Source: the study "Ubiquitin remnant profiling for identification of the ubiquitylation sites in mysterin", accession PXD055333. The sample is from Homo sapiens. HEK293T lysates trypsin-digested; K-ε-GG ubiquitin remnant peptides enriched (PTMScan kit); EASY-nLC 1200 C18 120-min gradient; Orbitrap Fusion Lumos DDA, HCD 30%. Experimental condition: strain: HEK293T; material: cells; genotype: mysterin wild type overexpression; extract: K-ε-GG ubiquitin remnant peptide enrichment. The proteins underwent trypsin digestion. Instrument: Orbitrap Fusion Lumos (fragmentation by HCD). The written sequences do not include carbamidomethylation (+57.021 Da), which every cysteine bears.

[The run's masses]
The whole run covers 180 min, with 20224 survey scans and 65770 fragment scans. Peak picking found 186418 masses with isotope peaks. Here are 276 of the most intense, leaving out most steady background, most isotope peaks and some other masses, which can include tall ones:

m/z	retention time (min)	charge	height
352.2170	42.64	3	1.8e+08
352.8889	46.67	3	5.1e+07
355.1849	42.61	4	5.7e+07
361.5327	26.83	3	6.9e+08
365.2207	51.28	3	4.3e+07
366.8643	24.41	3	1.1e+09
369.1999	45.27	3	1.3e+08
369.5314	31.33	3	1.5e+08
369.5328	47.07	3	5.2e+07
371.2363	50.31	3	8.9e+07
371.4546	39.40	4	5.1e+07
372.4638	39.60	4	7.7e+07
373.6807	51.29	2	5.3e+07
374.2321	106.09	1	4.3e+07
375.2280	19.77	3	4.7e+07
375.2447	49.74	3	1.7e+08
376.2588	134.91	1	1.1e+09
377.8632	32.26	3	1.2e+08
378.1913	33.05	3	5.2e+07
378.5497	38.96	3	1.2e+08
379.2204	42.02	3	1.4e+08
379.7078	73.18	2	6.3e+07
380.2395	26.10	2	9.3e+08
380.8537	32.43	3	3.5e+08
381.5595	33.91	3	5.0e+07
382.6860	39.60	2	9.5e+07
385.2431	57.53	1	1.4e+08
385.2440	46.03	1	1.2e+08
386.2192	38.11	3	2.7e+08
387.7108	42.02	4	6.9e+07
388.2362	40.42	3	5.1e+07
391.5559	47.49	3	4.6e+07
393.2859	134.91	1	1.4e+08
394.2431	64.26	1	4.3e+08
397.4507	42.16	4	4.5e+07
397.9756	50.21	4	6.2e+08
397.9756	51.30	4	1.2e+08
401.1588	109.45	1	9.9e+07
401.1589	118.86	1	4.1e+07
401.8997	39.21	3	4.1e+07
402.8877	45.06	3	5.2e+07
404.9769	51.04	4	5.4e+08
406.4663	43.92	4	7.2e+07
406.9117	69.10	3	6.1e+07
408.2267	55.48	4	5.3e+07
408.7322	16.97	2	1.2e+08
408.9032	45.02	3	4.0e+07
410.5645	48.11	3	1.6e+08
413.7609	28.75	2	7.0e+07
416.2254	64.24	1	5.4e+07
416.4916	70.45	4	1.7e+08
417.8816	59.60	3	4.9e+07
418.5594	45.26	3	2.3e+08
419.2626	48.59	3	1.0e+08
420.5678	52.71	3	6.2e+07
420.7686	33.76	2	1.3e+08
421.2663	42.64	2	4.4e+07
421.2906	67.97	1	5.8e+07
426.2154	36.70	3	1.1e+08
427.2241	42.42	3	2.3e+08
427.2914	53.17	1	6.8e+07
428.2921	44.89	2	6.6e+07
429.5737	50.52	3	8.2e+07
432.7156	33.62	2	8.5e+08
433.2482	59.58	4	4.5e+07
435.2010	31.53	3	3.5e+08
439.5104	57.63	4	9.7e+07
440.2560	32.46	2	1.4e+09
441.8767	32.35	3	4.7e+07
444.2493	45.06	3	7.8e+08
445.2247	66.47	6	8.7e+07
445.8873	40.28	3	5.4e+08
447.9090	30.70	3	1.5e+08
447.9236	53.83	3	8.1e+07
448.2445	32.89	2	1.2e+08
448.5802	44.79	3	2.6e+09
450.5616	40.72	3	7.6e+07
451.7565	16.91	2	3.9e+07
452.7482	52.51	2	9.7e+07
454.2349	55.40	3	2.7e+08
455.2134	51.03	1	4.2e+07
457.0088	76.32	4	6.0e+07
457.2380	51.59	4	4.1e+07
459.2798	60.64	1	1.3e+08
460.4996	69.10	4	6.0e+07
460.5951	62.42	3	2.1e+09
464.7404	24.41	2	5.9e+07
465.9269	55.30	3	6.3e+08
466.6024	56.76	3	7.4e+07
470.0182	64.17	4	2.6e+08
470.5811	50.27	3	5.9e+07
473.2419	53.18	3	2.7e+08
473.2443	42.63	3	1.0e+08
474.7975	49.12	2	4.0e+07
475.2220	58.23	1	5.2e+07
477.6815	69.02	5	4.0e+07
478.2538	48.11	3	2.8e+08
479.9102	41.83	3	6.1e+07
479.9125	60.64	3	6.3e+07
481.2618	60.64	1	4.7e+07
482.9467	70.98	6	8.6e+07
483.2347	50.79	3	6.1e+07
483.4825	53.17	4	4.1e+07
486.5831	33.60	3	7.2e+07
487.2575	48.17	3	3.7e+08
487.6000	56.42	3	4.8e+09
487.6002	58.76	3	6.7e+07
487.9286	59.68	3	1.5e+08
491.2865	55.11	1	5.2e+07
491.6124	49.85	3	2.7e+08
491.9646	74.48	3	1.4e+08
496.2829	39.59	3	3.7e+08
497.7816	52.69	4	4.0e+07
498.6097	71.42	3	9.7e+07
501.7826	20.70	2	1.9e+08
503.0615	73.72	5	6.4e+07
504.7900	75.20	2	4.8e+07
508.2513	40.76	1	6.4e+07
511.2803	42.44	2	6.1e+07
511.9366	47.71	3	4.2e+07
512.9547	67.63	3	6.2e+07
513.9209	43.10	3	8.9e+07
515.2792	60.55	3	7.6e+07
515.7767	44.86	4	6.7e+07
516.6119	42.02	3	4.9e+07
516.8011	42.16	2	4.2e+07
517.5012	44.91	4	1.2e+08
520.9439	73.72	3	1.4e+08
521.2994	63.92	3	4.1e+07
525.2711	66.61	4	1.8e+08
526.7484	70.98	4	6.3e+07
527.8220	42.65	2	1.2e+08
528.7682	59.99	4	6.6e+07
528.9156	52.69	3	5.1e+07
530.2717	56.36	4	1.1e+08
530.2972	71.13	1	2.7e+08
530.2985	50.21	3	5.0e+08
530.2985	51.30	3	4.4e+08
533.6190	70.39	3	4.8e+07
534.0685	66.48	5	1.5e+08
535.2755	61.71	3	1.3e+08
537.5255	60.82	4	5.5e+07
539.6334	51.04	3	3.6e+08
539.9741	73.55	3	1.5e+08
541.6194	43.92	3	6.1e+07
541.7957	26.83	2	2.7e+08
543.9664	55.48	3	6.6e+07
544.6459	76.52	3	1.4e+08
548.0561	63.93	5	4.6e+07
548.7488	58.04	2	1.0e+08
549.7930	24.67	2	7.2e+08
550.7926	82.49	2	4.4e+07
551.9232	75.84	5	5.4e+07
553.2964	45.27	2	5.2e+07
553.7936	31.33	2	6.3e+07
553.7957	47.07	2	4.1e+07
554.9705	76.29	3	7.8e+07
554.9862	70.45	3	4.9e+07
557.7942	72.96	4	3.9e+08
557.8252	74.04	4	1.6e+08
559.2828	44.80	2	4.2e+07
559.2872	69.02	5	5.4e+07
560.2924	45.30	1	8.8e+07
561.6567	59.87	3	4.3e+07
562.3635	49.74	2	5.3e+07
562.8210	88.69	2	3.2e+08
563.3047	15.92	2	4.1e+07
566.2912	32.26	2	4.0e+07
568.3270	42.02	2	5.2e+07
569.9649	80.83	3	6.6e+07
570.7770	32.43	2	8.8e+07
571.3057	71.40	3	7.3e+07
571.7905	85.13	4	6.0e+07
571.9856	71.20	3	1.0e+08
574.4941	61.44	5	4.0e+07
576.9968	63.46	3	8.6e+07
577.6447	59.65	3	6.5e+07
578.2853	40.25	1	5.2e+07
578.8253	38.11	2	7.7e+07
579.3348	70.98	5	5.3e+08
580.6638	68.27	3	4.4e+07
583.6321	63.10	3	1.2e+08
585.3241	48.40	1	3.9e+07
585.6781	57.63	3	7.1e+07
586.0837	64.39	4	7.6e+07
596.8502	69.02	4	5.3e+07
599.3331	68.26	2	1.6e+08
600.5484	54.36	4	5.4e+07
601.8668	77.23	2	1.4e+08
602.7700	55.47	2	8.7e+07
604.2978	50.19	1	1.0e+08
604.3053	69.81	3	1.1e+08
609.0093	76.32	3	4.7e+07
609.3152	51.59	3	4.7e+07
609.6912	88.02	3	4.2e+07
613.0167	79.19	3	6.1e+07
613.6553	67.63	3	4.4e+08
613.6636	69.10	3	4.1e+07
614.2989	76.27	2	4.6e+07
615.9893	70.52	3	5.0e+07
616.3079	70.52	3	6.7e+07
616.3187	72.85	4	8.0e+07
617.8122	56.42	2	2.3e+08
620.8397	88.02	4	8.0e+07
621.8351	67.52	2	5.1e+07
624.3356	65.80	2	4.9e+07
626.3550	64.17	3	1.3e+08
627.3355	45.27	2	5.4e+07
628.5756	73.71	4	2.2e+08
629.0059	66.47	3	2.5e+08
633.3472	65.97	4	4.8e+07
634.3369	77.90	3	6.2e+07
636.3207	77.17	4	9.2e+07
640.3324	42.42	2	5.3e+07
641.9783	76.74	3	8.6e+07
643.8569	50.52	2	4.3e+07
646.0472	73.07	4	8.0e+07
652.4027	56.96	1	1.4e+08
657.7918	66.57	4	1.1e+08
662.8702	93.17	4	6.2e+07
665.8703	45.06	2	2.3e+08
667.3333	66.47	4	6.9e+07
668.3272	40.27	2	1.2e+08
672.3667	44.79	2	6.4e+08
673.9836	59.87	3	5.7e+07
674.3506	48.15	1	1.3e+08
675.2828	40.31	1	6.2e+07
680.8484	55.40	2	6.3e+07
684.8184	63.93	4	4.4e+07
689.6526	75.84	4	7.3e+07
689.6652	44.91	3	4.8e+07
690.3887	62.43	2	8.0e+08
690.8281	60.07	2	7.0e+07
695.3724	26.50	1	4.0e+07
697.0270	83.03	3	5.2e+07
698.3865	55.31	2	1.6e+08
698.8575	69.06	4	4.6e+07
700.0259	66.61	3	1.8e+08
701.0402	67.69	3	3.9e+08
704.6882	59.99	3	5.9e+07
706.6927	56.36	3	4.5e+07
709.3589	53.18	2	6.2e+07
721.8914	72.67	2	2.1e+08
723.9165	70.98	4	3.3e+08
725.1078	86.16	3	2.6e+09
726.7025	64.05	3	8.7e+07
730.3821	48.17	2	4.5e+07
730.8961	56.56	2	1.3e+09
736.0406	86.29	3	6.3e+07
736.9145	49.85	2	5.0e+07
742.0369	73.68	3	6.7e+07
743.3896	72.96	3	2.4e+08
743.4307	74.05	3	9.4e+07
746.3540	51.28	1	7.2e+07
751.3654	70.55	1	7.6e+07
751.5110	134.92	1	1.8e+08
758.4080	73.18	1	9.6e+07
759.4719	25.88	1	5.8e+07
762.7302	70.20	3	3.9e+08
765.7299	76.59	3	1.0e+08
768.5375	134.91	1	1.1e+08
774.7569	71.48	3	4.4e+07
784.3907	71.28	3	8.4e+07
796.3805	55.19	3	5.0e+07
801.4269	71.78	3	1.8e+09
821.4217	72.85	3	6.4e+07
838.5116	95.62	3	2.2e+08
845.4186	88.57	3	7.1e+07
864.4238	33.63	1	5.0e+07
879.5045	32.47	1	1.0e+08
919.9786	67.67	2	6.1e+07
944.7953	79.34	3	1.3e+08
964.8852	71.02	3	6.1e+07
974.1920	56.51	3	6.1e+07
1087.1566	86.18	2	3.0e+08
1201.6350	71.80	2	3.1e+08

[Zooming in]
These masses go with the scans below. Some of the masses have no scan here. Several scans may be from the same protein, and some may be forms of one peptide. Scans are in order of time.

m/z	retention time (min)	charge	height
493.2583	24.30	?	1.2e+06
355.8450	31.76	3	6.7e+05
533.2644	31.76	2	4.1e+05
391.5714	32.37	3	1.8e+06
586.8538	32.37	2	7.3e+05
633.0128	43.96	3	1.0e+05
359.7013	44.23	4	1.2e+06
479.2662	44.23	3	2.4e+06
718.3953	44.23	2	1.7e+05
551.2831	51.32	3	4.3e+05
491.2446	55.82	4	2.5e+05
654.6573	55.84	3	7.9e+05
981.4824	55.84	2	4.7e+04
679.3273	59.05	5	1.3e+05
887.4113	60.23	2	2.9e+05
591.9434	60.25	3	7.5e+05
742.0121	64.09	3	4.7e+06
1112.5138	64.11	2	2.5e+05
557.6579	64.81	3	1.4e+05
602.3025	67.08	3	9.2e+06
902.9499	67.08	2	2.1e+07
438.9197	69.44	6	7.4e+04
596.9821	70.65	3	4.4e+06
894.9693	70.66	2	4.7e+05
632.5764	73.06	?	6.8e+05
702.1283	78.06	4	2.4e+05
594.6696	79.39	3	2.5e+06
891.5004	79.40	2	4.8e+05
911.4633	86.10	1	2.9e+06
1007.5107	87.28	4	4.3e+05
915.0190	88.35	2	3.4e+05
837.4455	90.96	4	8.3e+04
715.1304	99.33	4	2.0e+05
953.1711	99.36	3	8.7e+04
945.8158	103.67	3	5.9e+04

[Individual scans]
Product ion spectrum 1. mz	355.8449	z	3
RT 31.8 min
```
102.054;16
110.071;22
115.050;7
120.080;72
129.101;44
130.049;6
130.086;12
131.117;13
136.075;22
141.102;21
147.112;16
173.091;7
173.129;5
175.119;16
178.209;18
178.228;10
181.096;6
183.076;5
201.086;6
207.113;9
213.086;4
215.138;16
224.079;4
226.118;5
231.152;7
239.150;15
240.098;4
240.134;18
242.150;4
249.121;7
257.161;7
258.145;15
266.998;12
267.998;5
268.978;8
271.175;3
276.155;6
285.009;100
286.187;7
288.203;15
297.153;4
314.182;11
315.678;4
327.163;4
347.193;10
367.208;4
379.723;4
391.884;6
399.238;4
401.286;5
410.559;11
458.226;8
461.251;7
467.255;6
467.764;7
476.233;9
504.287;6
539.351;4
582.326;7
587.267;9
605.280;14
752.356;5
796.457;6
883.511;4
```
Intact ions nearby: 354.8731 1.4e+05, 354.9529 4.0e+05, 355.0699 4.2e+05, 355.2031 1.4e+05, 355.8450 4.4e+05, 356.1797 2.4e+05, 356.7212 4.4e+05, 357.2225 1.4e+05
Putative peptide: K[+114.0429]AFEEAEK
Estimated confidence: very strong, 99%
Alternative assignments: none
Fragment matches: 147.112 y1, 276.155 y2, 347.193 y3, 476.233 y4, 605.280 y5, 752.356 y6, 314.182 b2, 461.251 b3, 129.101 y1-H2O, 130.086 y1-NH3, 258.145 y2-H2O, 458.226 y4-H2O, 587.267 y5-H2O, 297.153 b2-NH3, 286.187 a2, 102.054 imm E, 120.080 imm F

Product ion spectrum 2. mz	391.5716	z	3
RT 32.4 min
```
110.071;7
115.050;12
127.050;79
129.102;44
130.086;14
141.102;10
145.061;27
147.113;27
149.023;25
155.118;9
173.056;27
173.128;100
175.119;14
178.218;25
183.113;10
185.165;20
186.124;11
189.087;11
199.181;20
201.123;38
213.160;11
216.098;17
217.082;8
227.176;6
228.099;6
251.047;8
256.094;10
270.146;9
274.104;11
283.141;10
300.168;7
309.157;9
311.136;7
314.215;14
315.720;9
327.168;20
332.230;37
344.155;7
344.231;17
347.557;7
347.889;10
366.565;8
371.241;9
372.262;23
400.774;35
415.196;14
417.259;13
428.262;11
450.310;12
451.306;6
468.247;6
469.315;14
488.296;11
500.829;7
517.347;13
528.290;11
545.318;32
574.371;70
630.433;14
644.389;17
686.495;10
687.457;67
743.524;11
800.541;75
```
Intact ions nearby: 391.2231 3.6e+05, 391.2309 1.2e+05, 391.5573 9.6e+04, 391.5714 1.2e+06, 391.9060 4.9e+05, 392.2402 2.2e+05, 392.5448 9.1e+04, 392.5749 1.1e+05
Putative peptide: GDTVLLK[+114.0429]GKK
Estimated confidence: strong, 90%
Alternative assignments: GDTVLLKGK[+114.0429]K - very weak, 5%
The peaks do not settle the modification site.
Fragment matches (best match): 147.113 y1, 332.230 y3, 574.371 y4, 687.457 y5, 344.231 y5(2+), 800.541 y6, 400.774 y6(2+), 450.310 y7(2+), 500.829 y8(2+), 173.056 b2, 274.104 b3, 129.102 y1-H2O, 130.086 y1-NH3, 256.094 b3-H2O, 468.247 b5-H2O, 145.061 a2, 428.262 internal-K[+114.0429]GK, 469.315 internal-LLK[+114.0429]

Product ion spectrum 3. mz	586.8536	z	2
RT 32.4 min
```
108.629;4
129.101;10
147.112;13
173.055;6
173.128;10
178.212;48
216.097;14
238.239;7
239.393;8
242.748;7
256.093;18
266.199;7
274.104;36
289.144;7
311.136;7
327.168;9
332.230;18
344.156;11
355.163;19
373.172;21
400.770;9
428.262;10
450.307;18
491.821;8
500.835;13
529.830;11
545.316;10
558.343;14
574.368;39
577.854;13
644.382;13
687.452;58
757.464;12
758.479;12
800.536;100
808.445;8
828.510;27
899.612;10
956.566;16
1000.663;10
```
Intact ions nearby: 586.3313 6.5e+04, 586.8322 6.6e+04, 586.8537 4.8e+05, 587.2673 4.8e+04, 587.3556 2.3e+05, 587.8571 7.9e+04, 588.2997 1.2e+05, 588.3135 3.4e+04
The same neutral mass as scan 2, in a different charge state and at about the same time. Recurring here: scan 2's y1, y3, y4, y5, y6, y6(2+), y7(2+) and y8(2+).
Putative peptide: GDTVLLK[+114.0429]GKK
Estimated confidence: strong, 95%
Alternative assignments: GDTVLLKGK[+114.0429]K - very weak, 5%
The peaks do not settle the modification site.
Fragment matches (best match): 147.112 y1, 332.230 y3, 574.368 y4, 687.452 y5, 800.536 y6, 400.770 y6(2+), 899.612 y7, 450.307 y7(2+), 1000.663 y8, 500.835 y8(2+), 558.343 y9(2+), 173.055 b2, 274.104 b3, 373.172 b4, 129.101 y1-H2O, 491.821 y8-H2O(2+), 256.093 b3-H2O, 355.163 b4-H2O, 577.854 p-H2O(2+), 428.262 internal-K[+114.0429]GK

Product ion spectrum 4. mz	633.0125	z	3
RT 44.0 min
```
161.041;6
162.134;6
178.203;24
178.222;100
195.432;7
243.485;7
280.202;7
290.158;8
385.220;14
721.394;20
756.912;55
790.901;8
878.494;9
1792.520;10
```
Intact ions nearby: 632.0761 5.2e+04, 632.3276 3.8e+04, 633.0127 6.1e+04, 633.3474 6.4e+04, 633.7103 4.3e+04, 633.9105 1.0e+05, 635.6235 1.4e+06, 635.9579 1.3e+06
Putative peptide: no confident match

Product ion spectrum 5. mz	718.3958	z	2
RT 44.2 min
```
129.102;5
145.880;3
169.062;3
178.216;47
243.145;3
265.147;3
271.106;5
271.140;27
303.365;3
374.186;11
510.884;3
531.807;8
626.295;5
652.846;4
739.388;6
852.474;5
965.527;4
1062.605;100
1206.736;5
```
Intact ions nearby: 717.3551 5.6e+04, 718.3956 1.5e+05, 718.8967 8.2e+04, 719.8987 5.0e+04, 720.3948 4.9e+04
Putative peptide: MK[+114.0429]PILLQGHER
Estimated confidence: strong, 90%
Alternative assignments: none
Fragment matches: 626.295 y5, 739.388 y6, 852.474 y7, 1062.605 y9, 531.807 y9(2+), 374.186 b2

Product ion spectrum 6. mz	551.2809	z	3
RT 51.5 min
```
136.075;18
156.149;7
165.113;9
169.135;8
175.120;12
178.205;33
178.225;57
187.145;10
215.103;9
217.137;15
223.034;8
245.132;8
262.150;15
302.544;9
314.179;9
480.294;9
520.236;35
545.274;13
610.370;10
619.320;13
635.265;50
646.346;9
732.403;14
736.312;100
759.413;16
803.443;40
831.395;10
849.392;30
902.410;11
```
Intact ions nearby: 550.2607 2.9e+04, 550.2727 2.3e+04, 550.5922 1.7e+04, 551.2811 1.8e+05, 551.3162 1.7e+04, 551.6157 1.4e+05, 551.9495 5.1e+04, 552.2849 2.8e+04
Putative peptide: IAK[+114.0429]AYAALTDEESR
Estimated confidence: very strong, 99%
Alternative assignments: none
Fragment matches: 175.120 y1, 262.150 y2, 520.236 y4, 635.265 y5, 736.312 y6, 849.392 y7, 732.403 b6, 803.443 b7, 831.395 y7-H2O, 902.410 y8-H2O, 480.294 b4-H2O, 545.274 p-H2O(3+), 136.075 imm Y

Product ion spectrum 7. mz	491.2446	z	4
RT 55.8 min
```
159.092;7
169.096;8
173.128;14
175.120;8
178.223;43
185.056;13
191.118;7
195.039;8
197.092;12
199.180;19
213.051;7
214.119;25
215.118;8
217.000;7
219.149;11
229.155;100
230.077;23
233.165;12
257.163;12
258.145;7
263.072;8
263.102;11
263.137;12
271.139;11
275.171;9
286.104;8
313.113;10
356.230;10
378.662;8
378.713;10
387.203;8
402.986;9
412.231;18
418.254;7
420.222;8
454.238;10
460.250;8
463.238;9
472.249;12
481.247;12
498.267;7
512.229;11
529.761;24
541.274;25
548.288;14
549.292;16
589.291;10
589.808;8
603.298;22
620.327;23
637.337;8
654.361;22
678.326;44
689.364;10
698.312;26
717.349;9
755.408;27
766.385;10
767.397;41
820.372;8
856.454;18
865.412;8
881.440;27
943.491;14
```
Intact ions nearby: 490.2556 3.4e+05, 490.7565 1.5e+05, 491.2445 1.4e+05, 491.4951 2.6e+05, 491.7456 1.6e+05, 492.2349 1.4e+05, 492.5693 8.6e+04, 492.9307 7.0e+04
Putative peptide: DNTAK[+114.0429]LFDSTTLEHQK
Estimated confidence: very strong, 99%
Alternative assignments: none
Fragment matches: 275.171 y2, 412.231 y3, 541.274 y4, 271.139 y4(2+), 654.361 y5, 755.408 y6, 856.454 y7, 943.491 y8, 472.249 y8(2+), 529.761 y9(2+), 603.298 y10(2+), 230.077 b2, 257.163 y2-H2O, 258.145 y2-NH3, 637.337 y5-NH3, 420.222 y7-NH3(2+), 463.238 y8-H2O(2+), 213.051 b2-NH3, 313.113 b3-H2O

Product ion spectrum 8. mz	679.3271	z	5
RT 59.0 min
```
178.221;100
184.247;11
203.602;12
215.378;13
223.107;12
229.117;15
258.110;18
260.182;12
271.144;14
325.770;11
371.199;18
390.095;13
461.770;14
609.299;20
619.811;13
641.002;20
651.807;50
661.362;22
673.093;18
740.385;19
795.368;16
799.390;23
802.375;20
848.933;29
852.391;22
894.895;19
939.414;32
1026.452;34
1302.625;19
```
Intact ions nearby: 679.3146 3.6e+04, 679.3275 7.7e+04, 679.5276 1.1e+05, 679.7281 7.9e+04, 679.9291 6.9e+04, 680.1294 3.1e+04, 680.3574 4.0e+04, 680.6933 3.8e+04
Putative peptide: VK[+114.0429]GHFGPINSVAFHPDGK[+114.0429]SYSSGGEDGYVR
Estimated confidence: very weak, 35%
Alternative assignments: none
Fragment matches: 609.299 y5, 795.368 y7, 852.391 y8, 939.414 y9, 1026.452 y10, 740.385 b6, 661.362 b12(2+)

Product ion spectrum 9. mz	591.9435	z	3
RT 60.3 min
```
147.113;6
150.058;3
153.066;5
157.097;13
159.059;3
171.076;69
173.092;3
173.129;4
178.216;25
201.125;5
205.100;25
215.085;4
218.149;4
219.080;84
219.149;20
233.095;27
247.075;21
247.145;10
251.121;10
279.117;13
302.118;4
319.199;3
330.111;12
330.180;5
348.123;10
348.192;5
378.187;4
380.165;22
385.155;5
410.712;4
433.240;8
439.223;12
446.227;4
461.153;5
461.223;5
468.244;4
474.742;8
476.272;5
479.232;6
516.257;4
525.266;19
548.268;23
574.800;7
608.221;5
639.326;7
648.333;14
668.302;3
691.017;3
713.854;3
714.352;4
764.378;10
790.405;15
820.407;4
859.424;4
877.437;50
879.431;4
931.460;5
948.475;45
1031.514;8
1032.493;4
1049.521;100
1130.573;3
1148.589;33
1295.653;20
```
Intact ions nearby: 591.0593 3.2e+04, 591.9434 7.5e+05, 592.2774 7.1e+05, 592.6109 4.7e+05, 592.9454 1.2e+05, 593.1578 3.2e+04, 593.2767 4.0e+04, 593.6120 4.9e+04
Putative peptide: DMTMFVTASK[+114.0429]DNTAK
Estimated confidence: very strong, 99%
Alternative assignments: none
Fragment matches: 147.113 y1, 218.149 y2, 319.199 y3, 433.240 y4, 548.268 y5, 790.405 y6, 877.437 y7, 439.223 y7(2+), 948.475 y8, 474.742 y8(2+), 1049.521 y9, 525.266 y9(2+), 1148.589 y10, 574.800 y10(2+), 1295.653 y11, 648.333 y11(2+), 713.854 y12(2+), 764.378 y13(2+), 247.075 b2, 348.123 b3, 201.125 y2-NH3, 859.424 y7-H2O, 1031.514 y9-H2O, 1032.493 y9-NH3, 516.257 y9-H2O(2+), 1130.573 y10-H2O, 639.326 y11-H2O(2+), 330.111 b3-H2O, 461.153 b4-H2O, 608.221 b5-H2O, 219.080 a2, 173.092 internal-TA, 205.100 internal-MT-CO, 215.085 internal-MT-H2O, 219.149 internal-FV-CO, 233.095 internal-MT, 247.145 internal-FV, 251.121 internal-MF-CO, 279.117 internal-MF, 330.180 internal-SK[+114.0429], 348.192 internal-FVT, 378.187 internal-MFV, 380.165 internal-TMF, 479.232 internal-TMFV, 714.352 y12(2+) isotope

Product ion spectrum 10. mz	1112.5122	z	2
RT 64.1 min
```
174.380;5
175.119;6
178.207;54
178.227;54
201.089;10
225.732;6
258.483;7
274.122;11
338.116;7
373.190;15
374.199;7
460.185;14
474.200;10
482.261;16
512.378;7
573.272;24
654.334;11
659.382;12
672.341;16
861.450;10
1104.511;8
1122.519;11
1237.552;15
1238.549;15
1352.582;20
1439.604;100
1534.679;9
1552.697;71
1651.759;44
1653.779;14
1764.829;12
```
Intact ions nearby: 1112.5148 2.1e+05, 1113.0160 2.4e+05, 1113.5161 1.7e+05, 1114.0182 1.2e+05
Putative peptide: EAVCIVLSDDTCSDEK[+114.0429]IR
Estimated confidence: very strong, 99%
Alternative assignments: none
Fragment matches: 175.119 y1, 659.382 y4, 861.450 y6, 1122.519 y8, 1237.552 y9, 1352.582 y10, 1439.604 y11, 1552.697 y12, 1651.759 y13, 1764.829 y14, 201.089 b2, 460.185 b4, 573.272 b5, 672.341 b6, 1104.511 y8-H2O, 1534.679 y12-H2O, 654.334 b6-H2O, 274.122 internal-CI, 373.190 internal-VCI, 1238.549 y9 isotope

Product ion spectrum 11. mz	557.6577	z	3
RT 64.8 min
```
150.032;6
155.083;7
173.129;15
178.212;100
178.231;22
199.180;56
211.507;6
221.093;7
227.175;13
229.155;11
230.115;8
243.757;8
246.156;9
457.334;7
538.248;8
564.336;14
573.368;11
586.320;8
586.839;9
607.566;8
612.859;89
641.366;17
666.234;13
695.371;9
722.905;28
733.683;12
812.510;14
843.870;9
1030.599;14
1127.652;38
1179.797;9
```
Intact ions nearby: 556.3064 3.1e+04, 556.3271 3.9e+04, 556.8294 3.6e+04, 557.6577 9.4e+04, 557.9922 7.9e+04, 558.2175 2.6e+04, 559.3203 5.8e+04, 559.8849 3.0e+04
Putative peptide: LLYGPPGTGK[+114.0429]TLIAR
Estimated confidence: moderate, 70%
Alternative assignments: LLYGPPGTGK[+114.0429]TLLAR - very weak, 20%
Mass alone cannot separate the I and L versions.
Fragment matches (best match): 246.156 y2, 573.368 y5, 1030.599 y9, 1127.652 y10, 564.336 y10(2+), 612.859 y11(2+), 722.905 y13(2+), 227.175 b2, 641.366 b6, 199.180 a2, 155.083 internal-GP, 221.093 internal-YG

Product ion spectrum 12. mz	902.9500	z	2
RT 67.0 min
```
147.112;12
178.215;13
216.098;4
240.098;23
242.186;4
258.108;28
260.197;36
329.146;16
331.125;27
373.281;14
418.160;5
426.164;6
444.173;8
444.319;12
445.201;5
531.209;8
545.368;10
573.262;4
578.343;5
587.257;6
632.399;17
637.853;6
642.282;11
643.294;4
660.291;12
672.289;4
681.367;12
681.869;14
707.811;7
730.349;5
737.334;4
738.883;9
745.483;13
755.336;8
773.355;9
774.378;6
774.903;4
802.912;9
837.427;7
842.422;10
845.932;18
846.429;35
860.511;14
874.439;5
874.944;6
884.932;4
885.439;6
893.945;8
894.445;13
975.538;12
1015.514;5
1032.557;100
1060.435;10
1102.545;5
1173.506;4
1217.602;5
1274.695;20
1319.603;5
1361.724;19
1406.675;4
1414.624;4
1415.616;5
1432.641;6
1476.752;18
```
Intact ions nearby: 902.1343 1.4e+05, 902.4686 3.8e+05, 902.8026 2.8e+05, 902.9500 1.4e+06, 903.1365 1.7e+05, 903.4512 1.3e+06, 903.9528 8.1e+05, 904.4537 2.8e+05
Putative peptide: [+42.0106]-ASGADSK[+114.0429]GDDLSTAILK
Estimated confidence: very strong, 99%
Alternative assignments: none
Fragment matches: 147.112 y1, 260.197 y2, 373.281 y3, 444.319 y4, 545.368 y5, 632.399 y6, 745.483 y7, 860.511 y8, 975.538 y9, 1032.557 y10, 1274.695 y11, 637.853 y11(2+), 1361.724 y12, 681.367 y12(2+), 1476.752 y13, 738.883 y13(2+), 802.912 y15(2+), 846.429 y16(2+), 258.108 b3, 329.146 b4, 444.173 b5, 531.209 b6, 1173.506 b11, 587.257 b11(2+), 242.186 y2-H2O, 837.427 y16-H2O(2+), 240.098 b3-H2O, 426.164 b5-H2O, 755.336 b7-H2O, 672.289 b13-H2O(2+), 1414.624 b14-H2O, 707.811 b14-H2O(2+), 893.945 p-H2O(2+), 894.445 p-NH3(2+), 216.098 internal-SGA, 331.125 internal-SGAD, 681.869 y12(2+) isotope, 1415.616 b14-H2O isotope

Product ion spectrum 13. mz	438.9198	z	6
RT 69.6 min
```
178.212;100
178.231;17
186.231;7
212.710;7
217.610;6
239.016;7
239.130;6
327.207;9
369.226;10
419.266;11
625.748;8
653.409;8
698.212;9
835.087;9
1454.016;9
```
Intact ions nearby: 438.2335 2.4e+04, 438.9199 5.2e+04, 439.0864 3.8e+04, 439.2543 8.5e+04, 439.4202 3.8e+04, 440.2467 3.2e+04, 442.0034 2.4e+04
Putative peptide: EM[+15.9949]VELPLRHPALFK[+114.0429]AIGVKPPR
Estimated confidence: weak, 60%
Alternative assignments: none
Fragment matches: 369.226 y3, 653.409 y6, 327.207 y6(2+), 419.266 y8(2+)

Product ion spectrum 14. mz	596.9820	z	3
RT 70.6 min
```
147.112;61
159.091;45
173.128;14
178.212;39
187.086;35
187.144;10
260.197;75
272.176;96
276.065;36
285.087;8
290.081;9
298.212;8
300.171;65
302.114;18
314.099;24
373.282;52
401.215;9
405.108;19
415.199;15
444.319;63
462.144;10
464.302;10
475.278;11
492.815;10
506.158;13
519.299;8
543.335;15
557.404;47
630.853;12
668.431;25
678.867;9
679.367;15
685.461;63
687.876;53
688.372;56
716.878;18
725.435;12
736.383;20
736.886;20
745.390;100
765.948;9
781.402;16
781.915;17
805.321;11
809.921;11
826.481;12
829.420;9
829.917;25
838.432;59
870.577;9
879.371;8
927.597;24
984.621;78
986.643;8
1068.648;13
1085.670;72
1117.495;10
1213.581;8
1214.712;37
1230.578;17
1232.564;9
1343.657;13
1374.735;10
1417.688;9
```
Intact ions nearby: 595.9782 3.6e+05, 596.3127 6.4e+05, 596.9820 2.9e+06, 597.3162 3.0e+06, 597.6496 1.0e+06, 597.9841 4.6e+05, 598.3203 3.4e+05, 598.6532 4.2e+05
Putative peptide: LWDCETGK[+114.0429]QLALLK
Estimated confidence: very strong, 99%
Alternative assignments: none
Fragment matches: 147.112 y1, 260.197 y2, 373.282 y3, 187.144 y3(2+), 444.319 y4, 557.404 y5, 685.461 y6, 927.597 y7, 464.302 y7(2+), 984.621 y8, 492.815 y8(2+), 1085.670 y9, 543.335 y9(2+), 1214.712 y10, 1374.735 y11, 687.876 y11(2+), 745.390 y12(2+), 838.432 y13(2+), 300.171 b2, 415.199 b3, 805.321 b6, 668.431 y6-NH3, 1068.648 y9-NH3, 678.867 y11-H2O(2+), 679.367 y11-NH3(2+), 736.383 y12-H2O(2+), 829.420 y13-H2O(2+), 829.917 y13-NH3(2+), 272.176 a2, 276.065 internal-DC, 290.081 internal-CE, 298.212 internal-LAL, 302.114 internal-WD, 401.215 internal-TGK[+114.0429], 405.108 internal-DCE, 462.144 internal-WDC, 506.158 internal-DCET, 159.091 imm W, 688.372 y11(2+) isotope, 736.886 y12-H2O(2+) isotope

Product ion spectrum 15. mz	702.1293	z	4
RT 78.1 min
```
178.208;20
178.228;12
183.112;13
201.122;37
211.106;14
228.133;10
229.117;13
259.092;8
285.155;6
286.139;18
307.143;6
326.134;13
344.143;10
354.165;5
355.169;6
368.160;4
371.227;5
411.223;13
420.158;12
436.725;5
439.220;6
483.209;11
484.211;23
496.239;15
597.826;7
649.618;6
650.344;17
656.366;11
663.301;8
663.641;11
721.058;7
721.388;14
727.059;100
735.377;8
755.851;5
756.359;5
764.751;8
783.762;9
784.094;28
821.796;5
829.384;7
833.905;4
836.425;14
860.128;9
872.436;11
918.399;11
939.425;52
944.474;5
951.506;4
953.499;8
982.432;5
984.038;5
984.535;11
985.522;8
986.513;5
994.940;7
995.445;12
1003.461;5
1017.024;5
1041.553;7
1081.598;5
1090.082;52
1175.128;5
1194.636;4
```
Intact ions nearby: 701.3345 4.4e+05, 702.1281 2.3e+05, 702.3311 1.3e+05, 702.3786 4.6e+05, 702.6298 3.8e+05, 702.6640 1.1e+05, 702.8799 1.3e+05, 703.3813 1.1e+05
Putative peptide: EVDIGIPDATGRLEILQIHTK[+114.0429]NMK
Estimated confidence: weak, 60%
Alternative assignments: EVDIGIPDATGRLEILQIHTKNMK[+114.0429] - very weak, 25%
The peaks do not settle the modification site.
Fragment matches (best match): 735.377 y5, 872.436 y6, 436.725 y6(2+), 985.522 y7, 984.038 y16(2+), 656.366 y16(3+), 1041.553 y17(2+), 1090.082 y18(2+), 727.059 y18(3+), 764.751 y19(3+), 1175.128 y20(2+), 783.762 y20(3+), 229.117 b2, 344.143 b3, 211.106 b2-H2O, 326.134 b3-H2O, 439.220 b4-H2O, 496.239 b5-H2O, 201.122 a2, 286.139 internal-DIG, 984.535 y16(2+) isotope

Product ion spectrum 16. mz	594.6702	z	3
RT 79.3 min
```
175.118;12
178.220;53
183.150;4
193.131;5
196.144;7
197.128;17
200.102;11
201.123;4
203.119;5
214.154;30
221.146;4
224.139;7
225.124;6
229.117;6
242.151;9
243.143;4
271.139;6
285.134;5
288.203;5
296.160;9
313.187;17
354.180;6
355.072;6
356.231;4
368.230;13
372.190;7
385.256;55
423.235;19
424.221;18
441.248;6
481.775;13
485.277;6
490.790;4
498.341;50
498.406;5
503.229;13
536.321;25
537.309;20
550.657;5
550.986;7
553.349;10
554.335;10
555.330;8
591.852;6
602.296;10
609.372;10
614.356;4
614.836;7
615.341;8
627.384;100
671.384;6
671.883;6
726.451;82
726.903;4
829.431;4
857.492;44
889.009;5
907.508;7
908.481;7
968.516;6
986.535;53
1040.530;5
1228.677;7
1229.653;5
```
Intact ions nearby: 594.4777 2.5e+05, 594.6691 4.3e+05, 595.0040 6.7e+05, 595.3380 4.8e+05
Putative peptide: QLAQIK[+114.0429]EMVELPLR
Estimated confidence: very strong, 99%
Alternative assignments: none
Fragment matches: 175.118 y1, 288.203 y2, 385.256 y3, 193.131 y3(2+), 498.341 y4, 627.384 y5, 726.451 y6, 857.492 y7, 986.535 y8, 1228.677 y9, 614.836 y9(2+), 671.384 y10(2+), 242.151 b2, 313.187 b3, 441.248 b4, 554.335 b5, 368.230 y3-NH3, 609.372 y5-H2O, 968.516 y8-H2O, 726.903 y11-NH3(2+), 224.139 b2-H2O, 225.124 b2-NH3, 296.160 b3-NH3, 423.235 b4-H2O, 424.221 b4-NH3, 536.321 b5-H2O, 537.309 b5-NH3, 907.508 b7-H2O, 908.481 b7-NH3, 214.154 a2, 200.102 internal-AQ, 201.123 internal-VE-CO, 229.117 internal-VE, 354.180 internal-K[+114.0429]E-H2O, 356.231 internal-IK[+114.0429], 372.190 internal-K[+114.0429]E, 503.229 internal-K[+114.0429]EM, 555.330 internal-AQIK[+114.0429], 602.296 internal-K[+114.0429]EMV, 615.341 y9(2+) isotope, 671.883 y10(2+) isotope

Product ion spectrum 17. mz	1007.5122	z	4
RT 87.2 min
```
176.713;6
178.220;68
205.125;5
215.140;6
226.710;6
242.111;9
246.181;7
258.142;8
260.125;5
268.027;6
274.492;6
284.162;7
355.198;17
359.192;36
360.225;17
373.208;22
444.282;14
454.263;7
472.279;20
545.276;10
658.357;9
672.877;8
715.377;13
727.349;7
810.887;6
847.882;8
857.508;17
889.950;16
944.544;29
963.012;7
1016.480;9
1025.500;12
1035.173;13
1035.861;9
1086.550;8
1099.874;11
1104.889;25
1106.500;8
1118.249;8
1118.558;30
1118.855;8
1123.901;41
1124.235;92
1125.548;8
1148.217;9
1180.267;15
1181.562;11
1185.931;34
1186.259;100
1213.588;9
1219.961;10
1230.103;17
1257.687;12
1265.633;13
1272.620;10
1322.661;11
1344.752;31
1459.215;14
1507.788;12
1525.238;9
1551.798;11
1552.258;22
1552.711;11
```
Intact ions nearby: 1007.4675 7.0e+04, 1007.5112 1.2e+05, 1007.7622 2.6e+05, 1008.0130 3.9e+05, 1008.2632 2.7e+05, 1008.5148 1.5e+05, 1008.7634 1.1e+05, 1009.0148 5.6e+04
Putative peptide: ITSAVWGPLGECIIAGHESGELNQYSAK[+114.0429]SGEVLVNVK
Estimated confidence: strong, 90%
Alternative assignments: none
Fragment matches: 246.181 y2, 360.225 y3, 857.508 y8, 944.544 y9, 1344.752 y12, 672.877 y12(2+), 1230.103 y22(2+), 1265.633 y23(2+), 1104.889 y30(3+), 1123.901 y31(3+), 1185.931 y32(3+), 215.140 b2, 373.208 b4, 472.279 b5, 658.357 b6, 715.377 b7, 284.162 b3-H2O, 355.198 b4-H2O, 454.263 b5-H2O, 444.282 a5, 260.125 internal-TSA, 359.192 internal-TSAV, 1124.235 y31(3+) isotope, 1186.259 y32(3+) isotope

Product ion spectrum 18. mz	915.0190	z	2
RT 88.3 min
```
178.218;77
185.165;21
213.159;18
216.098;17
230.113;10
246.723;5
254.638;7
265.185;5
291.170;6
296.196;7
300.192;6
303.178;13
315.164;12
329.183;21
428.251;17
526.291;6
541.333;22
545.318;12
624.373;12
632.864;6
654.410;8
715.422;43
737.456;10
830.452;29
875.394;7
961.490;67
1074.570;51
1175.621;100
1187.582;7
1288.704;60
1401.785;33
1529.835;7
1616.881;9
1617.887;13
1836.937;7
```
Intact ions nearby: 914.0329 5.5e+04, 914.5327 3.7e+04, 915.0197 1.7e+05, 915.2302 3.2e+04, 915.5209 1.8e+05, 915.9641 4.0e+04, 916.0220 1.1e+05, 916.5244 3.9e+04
Putative peptide: IVSQLLTLMDGLK[+114.0429]QR
Estimated confidence: very strong, 99%
Alternative assignments: none
Fragment matches: 303.178 y2, 545.318 y3, 715.422 y5, 830.452 y6, 961.490 y7, 1074.570 y8, 1175.621 y9, 1288.704 y10, 1401.785 y11, 1529.835 y12, 1616.881 y13, 213.159 b2, 300.192 b3, 428.251 b4, 541.333 b5, 737.456 b7-H2O, 185.165 a2, 216.098 internal-SQ, 315.164 internal-VSQ, 329.183 internal-SQL, 1617.887 y13 isotope

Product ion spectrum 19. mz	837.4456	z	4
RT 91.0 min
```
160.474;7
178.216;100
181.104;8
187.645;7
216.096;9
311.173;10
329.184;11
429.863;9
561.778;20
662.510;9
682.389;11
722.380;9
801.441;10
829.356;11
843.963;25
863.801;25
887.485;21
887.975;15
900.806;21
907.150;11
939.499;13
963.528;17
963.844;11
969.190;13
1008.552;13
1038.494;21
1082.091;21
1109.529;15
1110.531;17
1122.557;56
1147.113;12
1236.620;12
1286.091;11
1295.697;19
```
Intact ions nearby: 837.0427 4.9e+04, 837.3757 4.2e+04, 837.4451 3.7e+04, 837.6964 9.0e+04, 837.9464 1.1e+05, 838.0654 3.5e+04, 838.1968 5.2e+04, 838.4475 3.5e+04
Putative peptide: LSQMAVQGLQQFK[+114.0429]SPLLQLPHIEEDNLR
Estimated confidence: strong, 90%
Alternative assignments: none
Fragment matches: 1122.557 y9, 561.778 y9(2+), 843.963 y14(2+), 887.485 y15(2+), 1008.552 y16(2+), 1082.091 y17(2+), 863.801 y21(3+), 939.499 y23(3+), 329.184 b3, 311.173 b3-H2O

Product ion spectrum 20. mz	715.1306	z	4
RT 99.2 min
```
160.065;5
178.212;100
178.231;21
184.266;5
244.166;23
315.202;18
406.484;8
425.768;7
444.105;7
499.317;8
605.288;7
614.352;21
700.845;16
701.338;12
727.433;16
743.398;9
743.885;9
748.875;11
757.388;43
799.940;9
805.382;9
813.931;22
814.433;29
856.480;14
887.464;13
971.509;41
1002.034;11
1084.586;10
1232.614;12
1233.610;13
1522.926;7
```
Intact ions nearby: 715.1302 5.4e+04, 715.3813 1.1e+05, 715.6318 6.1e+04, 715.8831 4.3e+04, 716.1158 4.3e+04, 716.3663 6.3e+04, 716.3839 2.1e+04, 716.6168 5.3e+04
Putative peptide: KAFEEAEK[+114.0429]NAPAIIFIDELDAIAPK
Estimated confidence: strong, 90%
Alternative assignments: K[+114.0429]AFEEAEKNAPAIIFIDELDAIAPK - very weak, 10%
The peaks do not settle the modification site.
Fragment matches (best match): 244.166 y2, 315.202 y3, 499.317 y5, 614.352 y6, 727.433 y7, 856.480 y8, 971.509 y9, 1084.586 y10, 605.288 b5, 805.382 b7, 1232.614 b10, 700.845 b12(2+), 757.388 b13(2+), 813.931 b14(2+), 887.464 b15(2+), 748.875 b13-NH3(2+), 814.433 b14(2+) isotope, 1233.610 b10 isotope

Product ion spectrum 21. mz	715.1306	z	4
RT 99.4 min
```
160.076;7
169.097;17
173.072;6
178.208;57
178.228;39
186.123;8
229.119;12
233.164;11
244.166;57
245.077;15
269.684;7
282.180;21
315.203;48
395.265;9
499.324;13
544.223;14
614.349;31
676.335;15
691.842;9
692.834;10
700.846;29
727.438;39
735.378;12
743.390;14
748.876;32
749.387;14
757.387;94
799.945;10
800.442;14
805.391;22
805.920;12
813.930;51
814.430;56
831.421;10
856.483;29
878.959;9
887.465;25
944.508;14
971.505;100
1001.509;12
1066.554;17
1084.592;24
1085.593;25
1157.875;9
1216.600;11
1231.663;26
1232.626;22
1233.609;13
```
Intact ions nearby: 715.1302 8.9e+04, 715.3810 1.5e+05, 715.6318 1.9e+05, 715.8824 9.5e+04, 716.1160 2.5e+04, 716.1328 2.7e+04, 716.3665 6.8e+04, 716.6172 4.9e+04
Same precursor as scan 20 and at about the same time. Recurring here: scan 20's y2, y3, y5, y6, y7, y8, y9 and y10.
Putative peptide: KAFEEAEK[+114.0429]NAPAIIFIDELDAIAPK
Estimated confidence: strong, 85%
Alternative assignments: K[+114.0429]AFEEAEKNAPAIIFIDELDAIAPK - very weak, 15%
The peaks do not settle the modification site.
Fragment matches (best match): 244.166 y2, 315.203 y3, 499.324 y5, 614.349 y6, 727.438 y7, 856.483 y8, 971.505 y9, 1084.592 y10, 1231.663 y11, 676.335 b6, 700.846 b12(2+), 757.387 b13(2+), 813.930 b14(2+), 887.465 b15(2+), 691.842 b12-H2O(2+), 748.876 b13-NH3(2+), 878.959 b15-NH3(2+), 169.097 internal-AP, 229.119 internal-ID, 245.077 internal-DE, 282.180 internal-PAI, 395.265 internal-PAII, 814.430 b14(2+) isotope, 1085.593 y10 isotope

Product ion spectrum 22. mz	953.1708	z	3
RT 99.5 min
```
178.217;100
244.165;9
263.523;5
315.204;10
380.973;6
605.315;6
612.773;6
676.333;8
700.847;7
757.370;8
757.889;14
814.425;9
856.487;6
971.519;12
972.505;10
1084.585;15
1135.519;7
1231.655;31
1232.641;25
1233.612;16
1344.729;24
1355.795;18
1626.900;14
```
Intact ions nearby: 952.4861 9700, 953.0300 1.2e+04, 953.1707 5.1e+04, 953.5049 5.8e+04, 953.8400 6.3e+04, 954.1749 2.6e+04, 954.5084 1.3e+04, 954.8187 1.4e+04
The same neutral mass as scan 20, at another charge and at about the same time. Shared peaks include that scan's b12(2+), y2, y3, y8, y9 and y10.
Putative peptide: KAFEEAEK[+114.0429]NAPAIIFIDELDAIAPK
Estimated confidence: moderate, 75%
Alternative assignments: K[+114.0429]AFEEAEKNAPAIIFIDELDAIAPK - very weak, 15%
The peaks do not settle the modification site.
Fragment matches (best match): 244.165 y2, 315.204 y3, 856.487 y8, 971.519 y9, 1084.585 y10, 1231.655 y11, 1344.729 y12, 676.333 b6, 700.847 b12(2+)

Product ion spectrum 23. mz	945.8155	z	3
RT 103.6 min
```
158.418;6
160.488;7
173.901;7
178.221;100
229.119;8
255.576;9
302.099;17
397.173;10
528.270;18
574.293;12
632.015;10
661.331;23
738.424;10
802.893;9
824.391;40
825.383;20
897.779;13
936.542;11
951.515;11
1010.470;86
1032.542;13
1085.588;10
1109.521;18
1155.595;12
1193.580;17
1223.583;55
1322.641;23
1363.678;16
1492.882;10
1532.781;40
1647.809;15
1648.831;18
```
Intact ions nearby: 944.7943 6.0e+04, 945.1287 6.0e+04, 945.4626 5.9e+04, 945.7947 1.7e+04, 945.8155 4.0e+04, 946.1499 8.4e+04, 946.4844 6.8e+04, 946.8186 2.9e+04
Putative peptide: EGDLLFTVAK[+114.0429]DPIVNVWYSVNGER
Estimated confidence: strong, 90%
Alternative assignments: none
Fragment matches: 574.293 y5, 661.331 y6, 824.391 y7, 1010.470 y8, 1109.521 y9, 1223.583 y10, 1322.641 y11, 1532.781 y13, 1647.809 y14, 302.099 b3, 528.270 b5, 397.173 b4-H2O, 229.119 internal-DL

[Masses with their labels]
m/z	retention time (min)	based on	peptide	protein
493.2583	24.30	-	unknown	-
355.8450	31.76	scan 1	K[+114.0429]AFEEAEK	VCP
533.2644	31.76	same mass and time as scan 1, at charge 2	K[+114.0429]AFEEAEK	VCP
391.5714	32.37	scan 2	GDTVLLK[+114.0429]GKK (site uncertain)	VCP
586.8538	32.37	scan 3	GDTVLLK[+114.0429]GKK (site uncertain)	VCP
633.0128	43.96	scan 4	unknown	-
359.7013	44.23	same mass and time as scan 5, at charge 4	MK[+114.0429]PILLQGHER	EIF3I
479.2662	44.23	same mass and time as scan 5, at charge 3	MK[+114.0429]PILLQGHER	EIF3I
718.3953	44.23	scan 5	MK[+114.0429]PILLQGHER	EIF3I
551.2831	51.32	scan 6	IAK[+114.0429]AYAALTDEESR	SEC63
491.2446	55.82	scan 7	DNTAK[+114.0429]LFDSTTLEHQK	EIF3I
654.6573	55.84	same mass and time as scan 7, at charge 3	DNTAK[+114.0429]LFDSTTLEHQK	EIF3I
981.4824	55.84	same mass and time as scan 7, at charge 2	DNTAK[+114.0429]LFDSTTLEHQK	EIF3I
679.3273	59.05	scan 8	VK[+114.0429]GHFGPINSVAFHPDGK[+114.0429]SYSSGGEDGYVR (only a guess)	EIF3I, if the peptide is right
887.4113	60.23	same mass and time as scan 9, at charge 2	DMTMFVTASK[+114.0429]DNTAK	EIF3I
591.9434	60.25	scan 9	DMTMFVTASK[+114.0429]DNTAK	EIF3I
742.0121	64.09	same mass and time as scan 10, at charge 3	EAVCIVLSDDTCSDEK[+114.0429]IR	VCP
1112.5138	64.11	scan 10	EAVCIVLSDDTCSDEK[+114.0429]IR	VCP
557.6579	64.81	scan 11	LLYGPPGTGK[+114.0429]TLIAR (I or L uncertain)	VCP (or a close relative)
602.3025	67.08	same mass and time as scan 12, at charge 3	[+42.0106]-ASGADSK[+114.0429]GDDLSTAILK	VCP
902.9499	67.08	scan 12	[+42.0106]-ASGADSK[+114.0429]GDDLSTAILK	VCP
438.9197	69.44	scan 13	EM[+15.9949]VELPLRHPALFK[+114.0429]AIGVKPPR (uncertain)	VCP, if the peptide is right
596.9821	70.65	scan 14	LWDCETGK[+114.0429]QLALLK	EIF3I
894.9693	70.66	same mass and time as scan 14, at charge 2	LWDCETGK[+114.0429]QLALLK	EIF3I
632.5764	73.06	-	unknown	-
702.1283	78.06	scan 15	EVDIGIPDATGRLEILQIHTK[+114.0429]NMK (site uncertain)	VCP
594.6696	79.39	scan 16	QLAQIK[+114.0429]EMVELPLR	VCP
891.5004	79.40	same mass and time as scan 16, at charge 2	QLAQIK[+114.0429]EMVELPLR	VCP
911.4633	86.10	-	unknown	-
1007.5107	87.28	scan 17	ITSAVWGPLGECIIAGHESGELNQYSAK[+114.0429]SGEVLVNVK	EIF3I
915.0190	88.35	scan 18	IVSQLLTLMDGLK[+114.0429]QR	VCP
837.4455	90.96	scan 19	LSQMAVQGLQQFK[+114.0429]SPLLQLPHIEEDNLR	SEC63
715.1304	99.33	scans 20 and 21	KAFEEAEK[+114.0429]NAPAIIFIDELDAIAPK (site uncertain)	VCP
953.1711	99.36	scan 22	KAFEEAEK[+114.0429]NAPAIIFIDELDAIAPK (site uncertain)	VCP
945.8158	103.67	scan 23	EGDLLFTVAK[+114.0429]DPIVNVWYSVNGER	EIF3I

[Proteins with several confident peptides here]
- Scans 1, 2, 3, 10, 11, 12, 15, 16, 18, 20, 21 and 22: 9 peptides of Transitional endoplasmic reticulum ATPase (VCP, P55072). These scans cover residues 2-18, 54-63, 66-83, 212-225, 242-256, 288-312, 324-338 and 366-389 of its 806 residues. 1 of the peptides could also come from a close relative. Scan 13 may belong here too.
- Scans 5, 7, 9, 14, 17 and 23: 6 peptides of Eukaryotic translation initiation factor 3 subunit I (EIF3I, Q13347). These scans cover residues 1-11, 21-44, 78-91, 149-185 and 199-224 of its 325 residues. Scan 8 may belong here too.
- Scans 6 and 19: 2 peptides of Translocation protein SEC63 homolog (SEC63, Q9UGP8). These scans cover residues 145-158 and 369-396 of its 760 residues.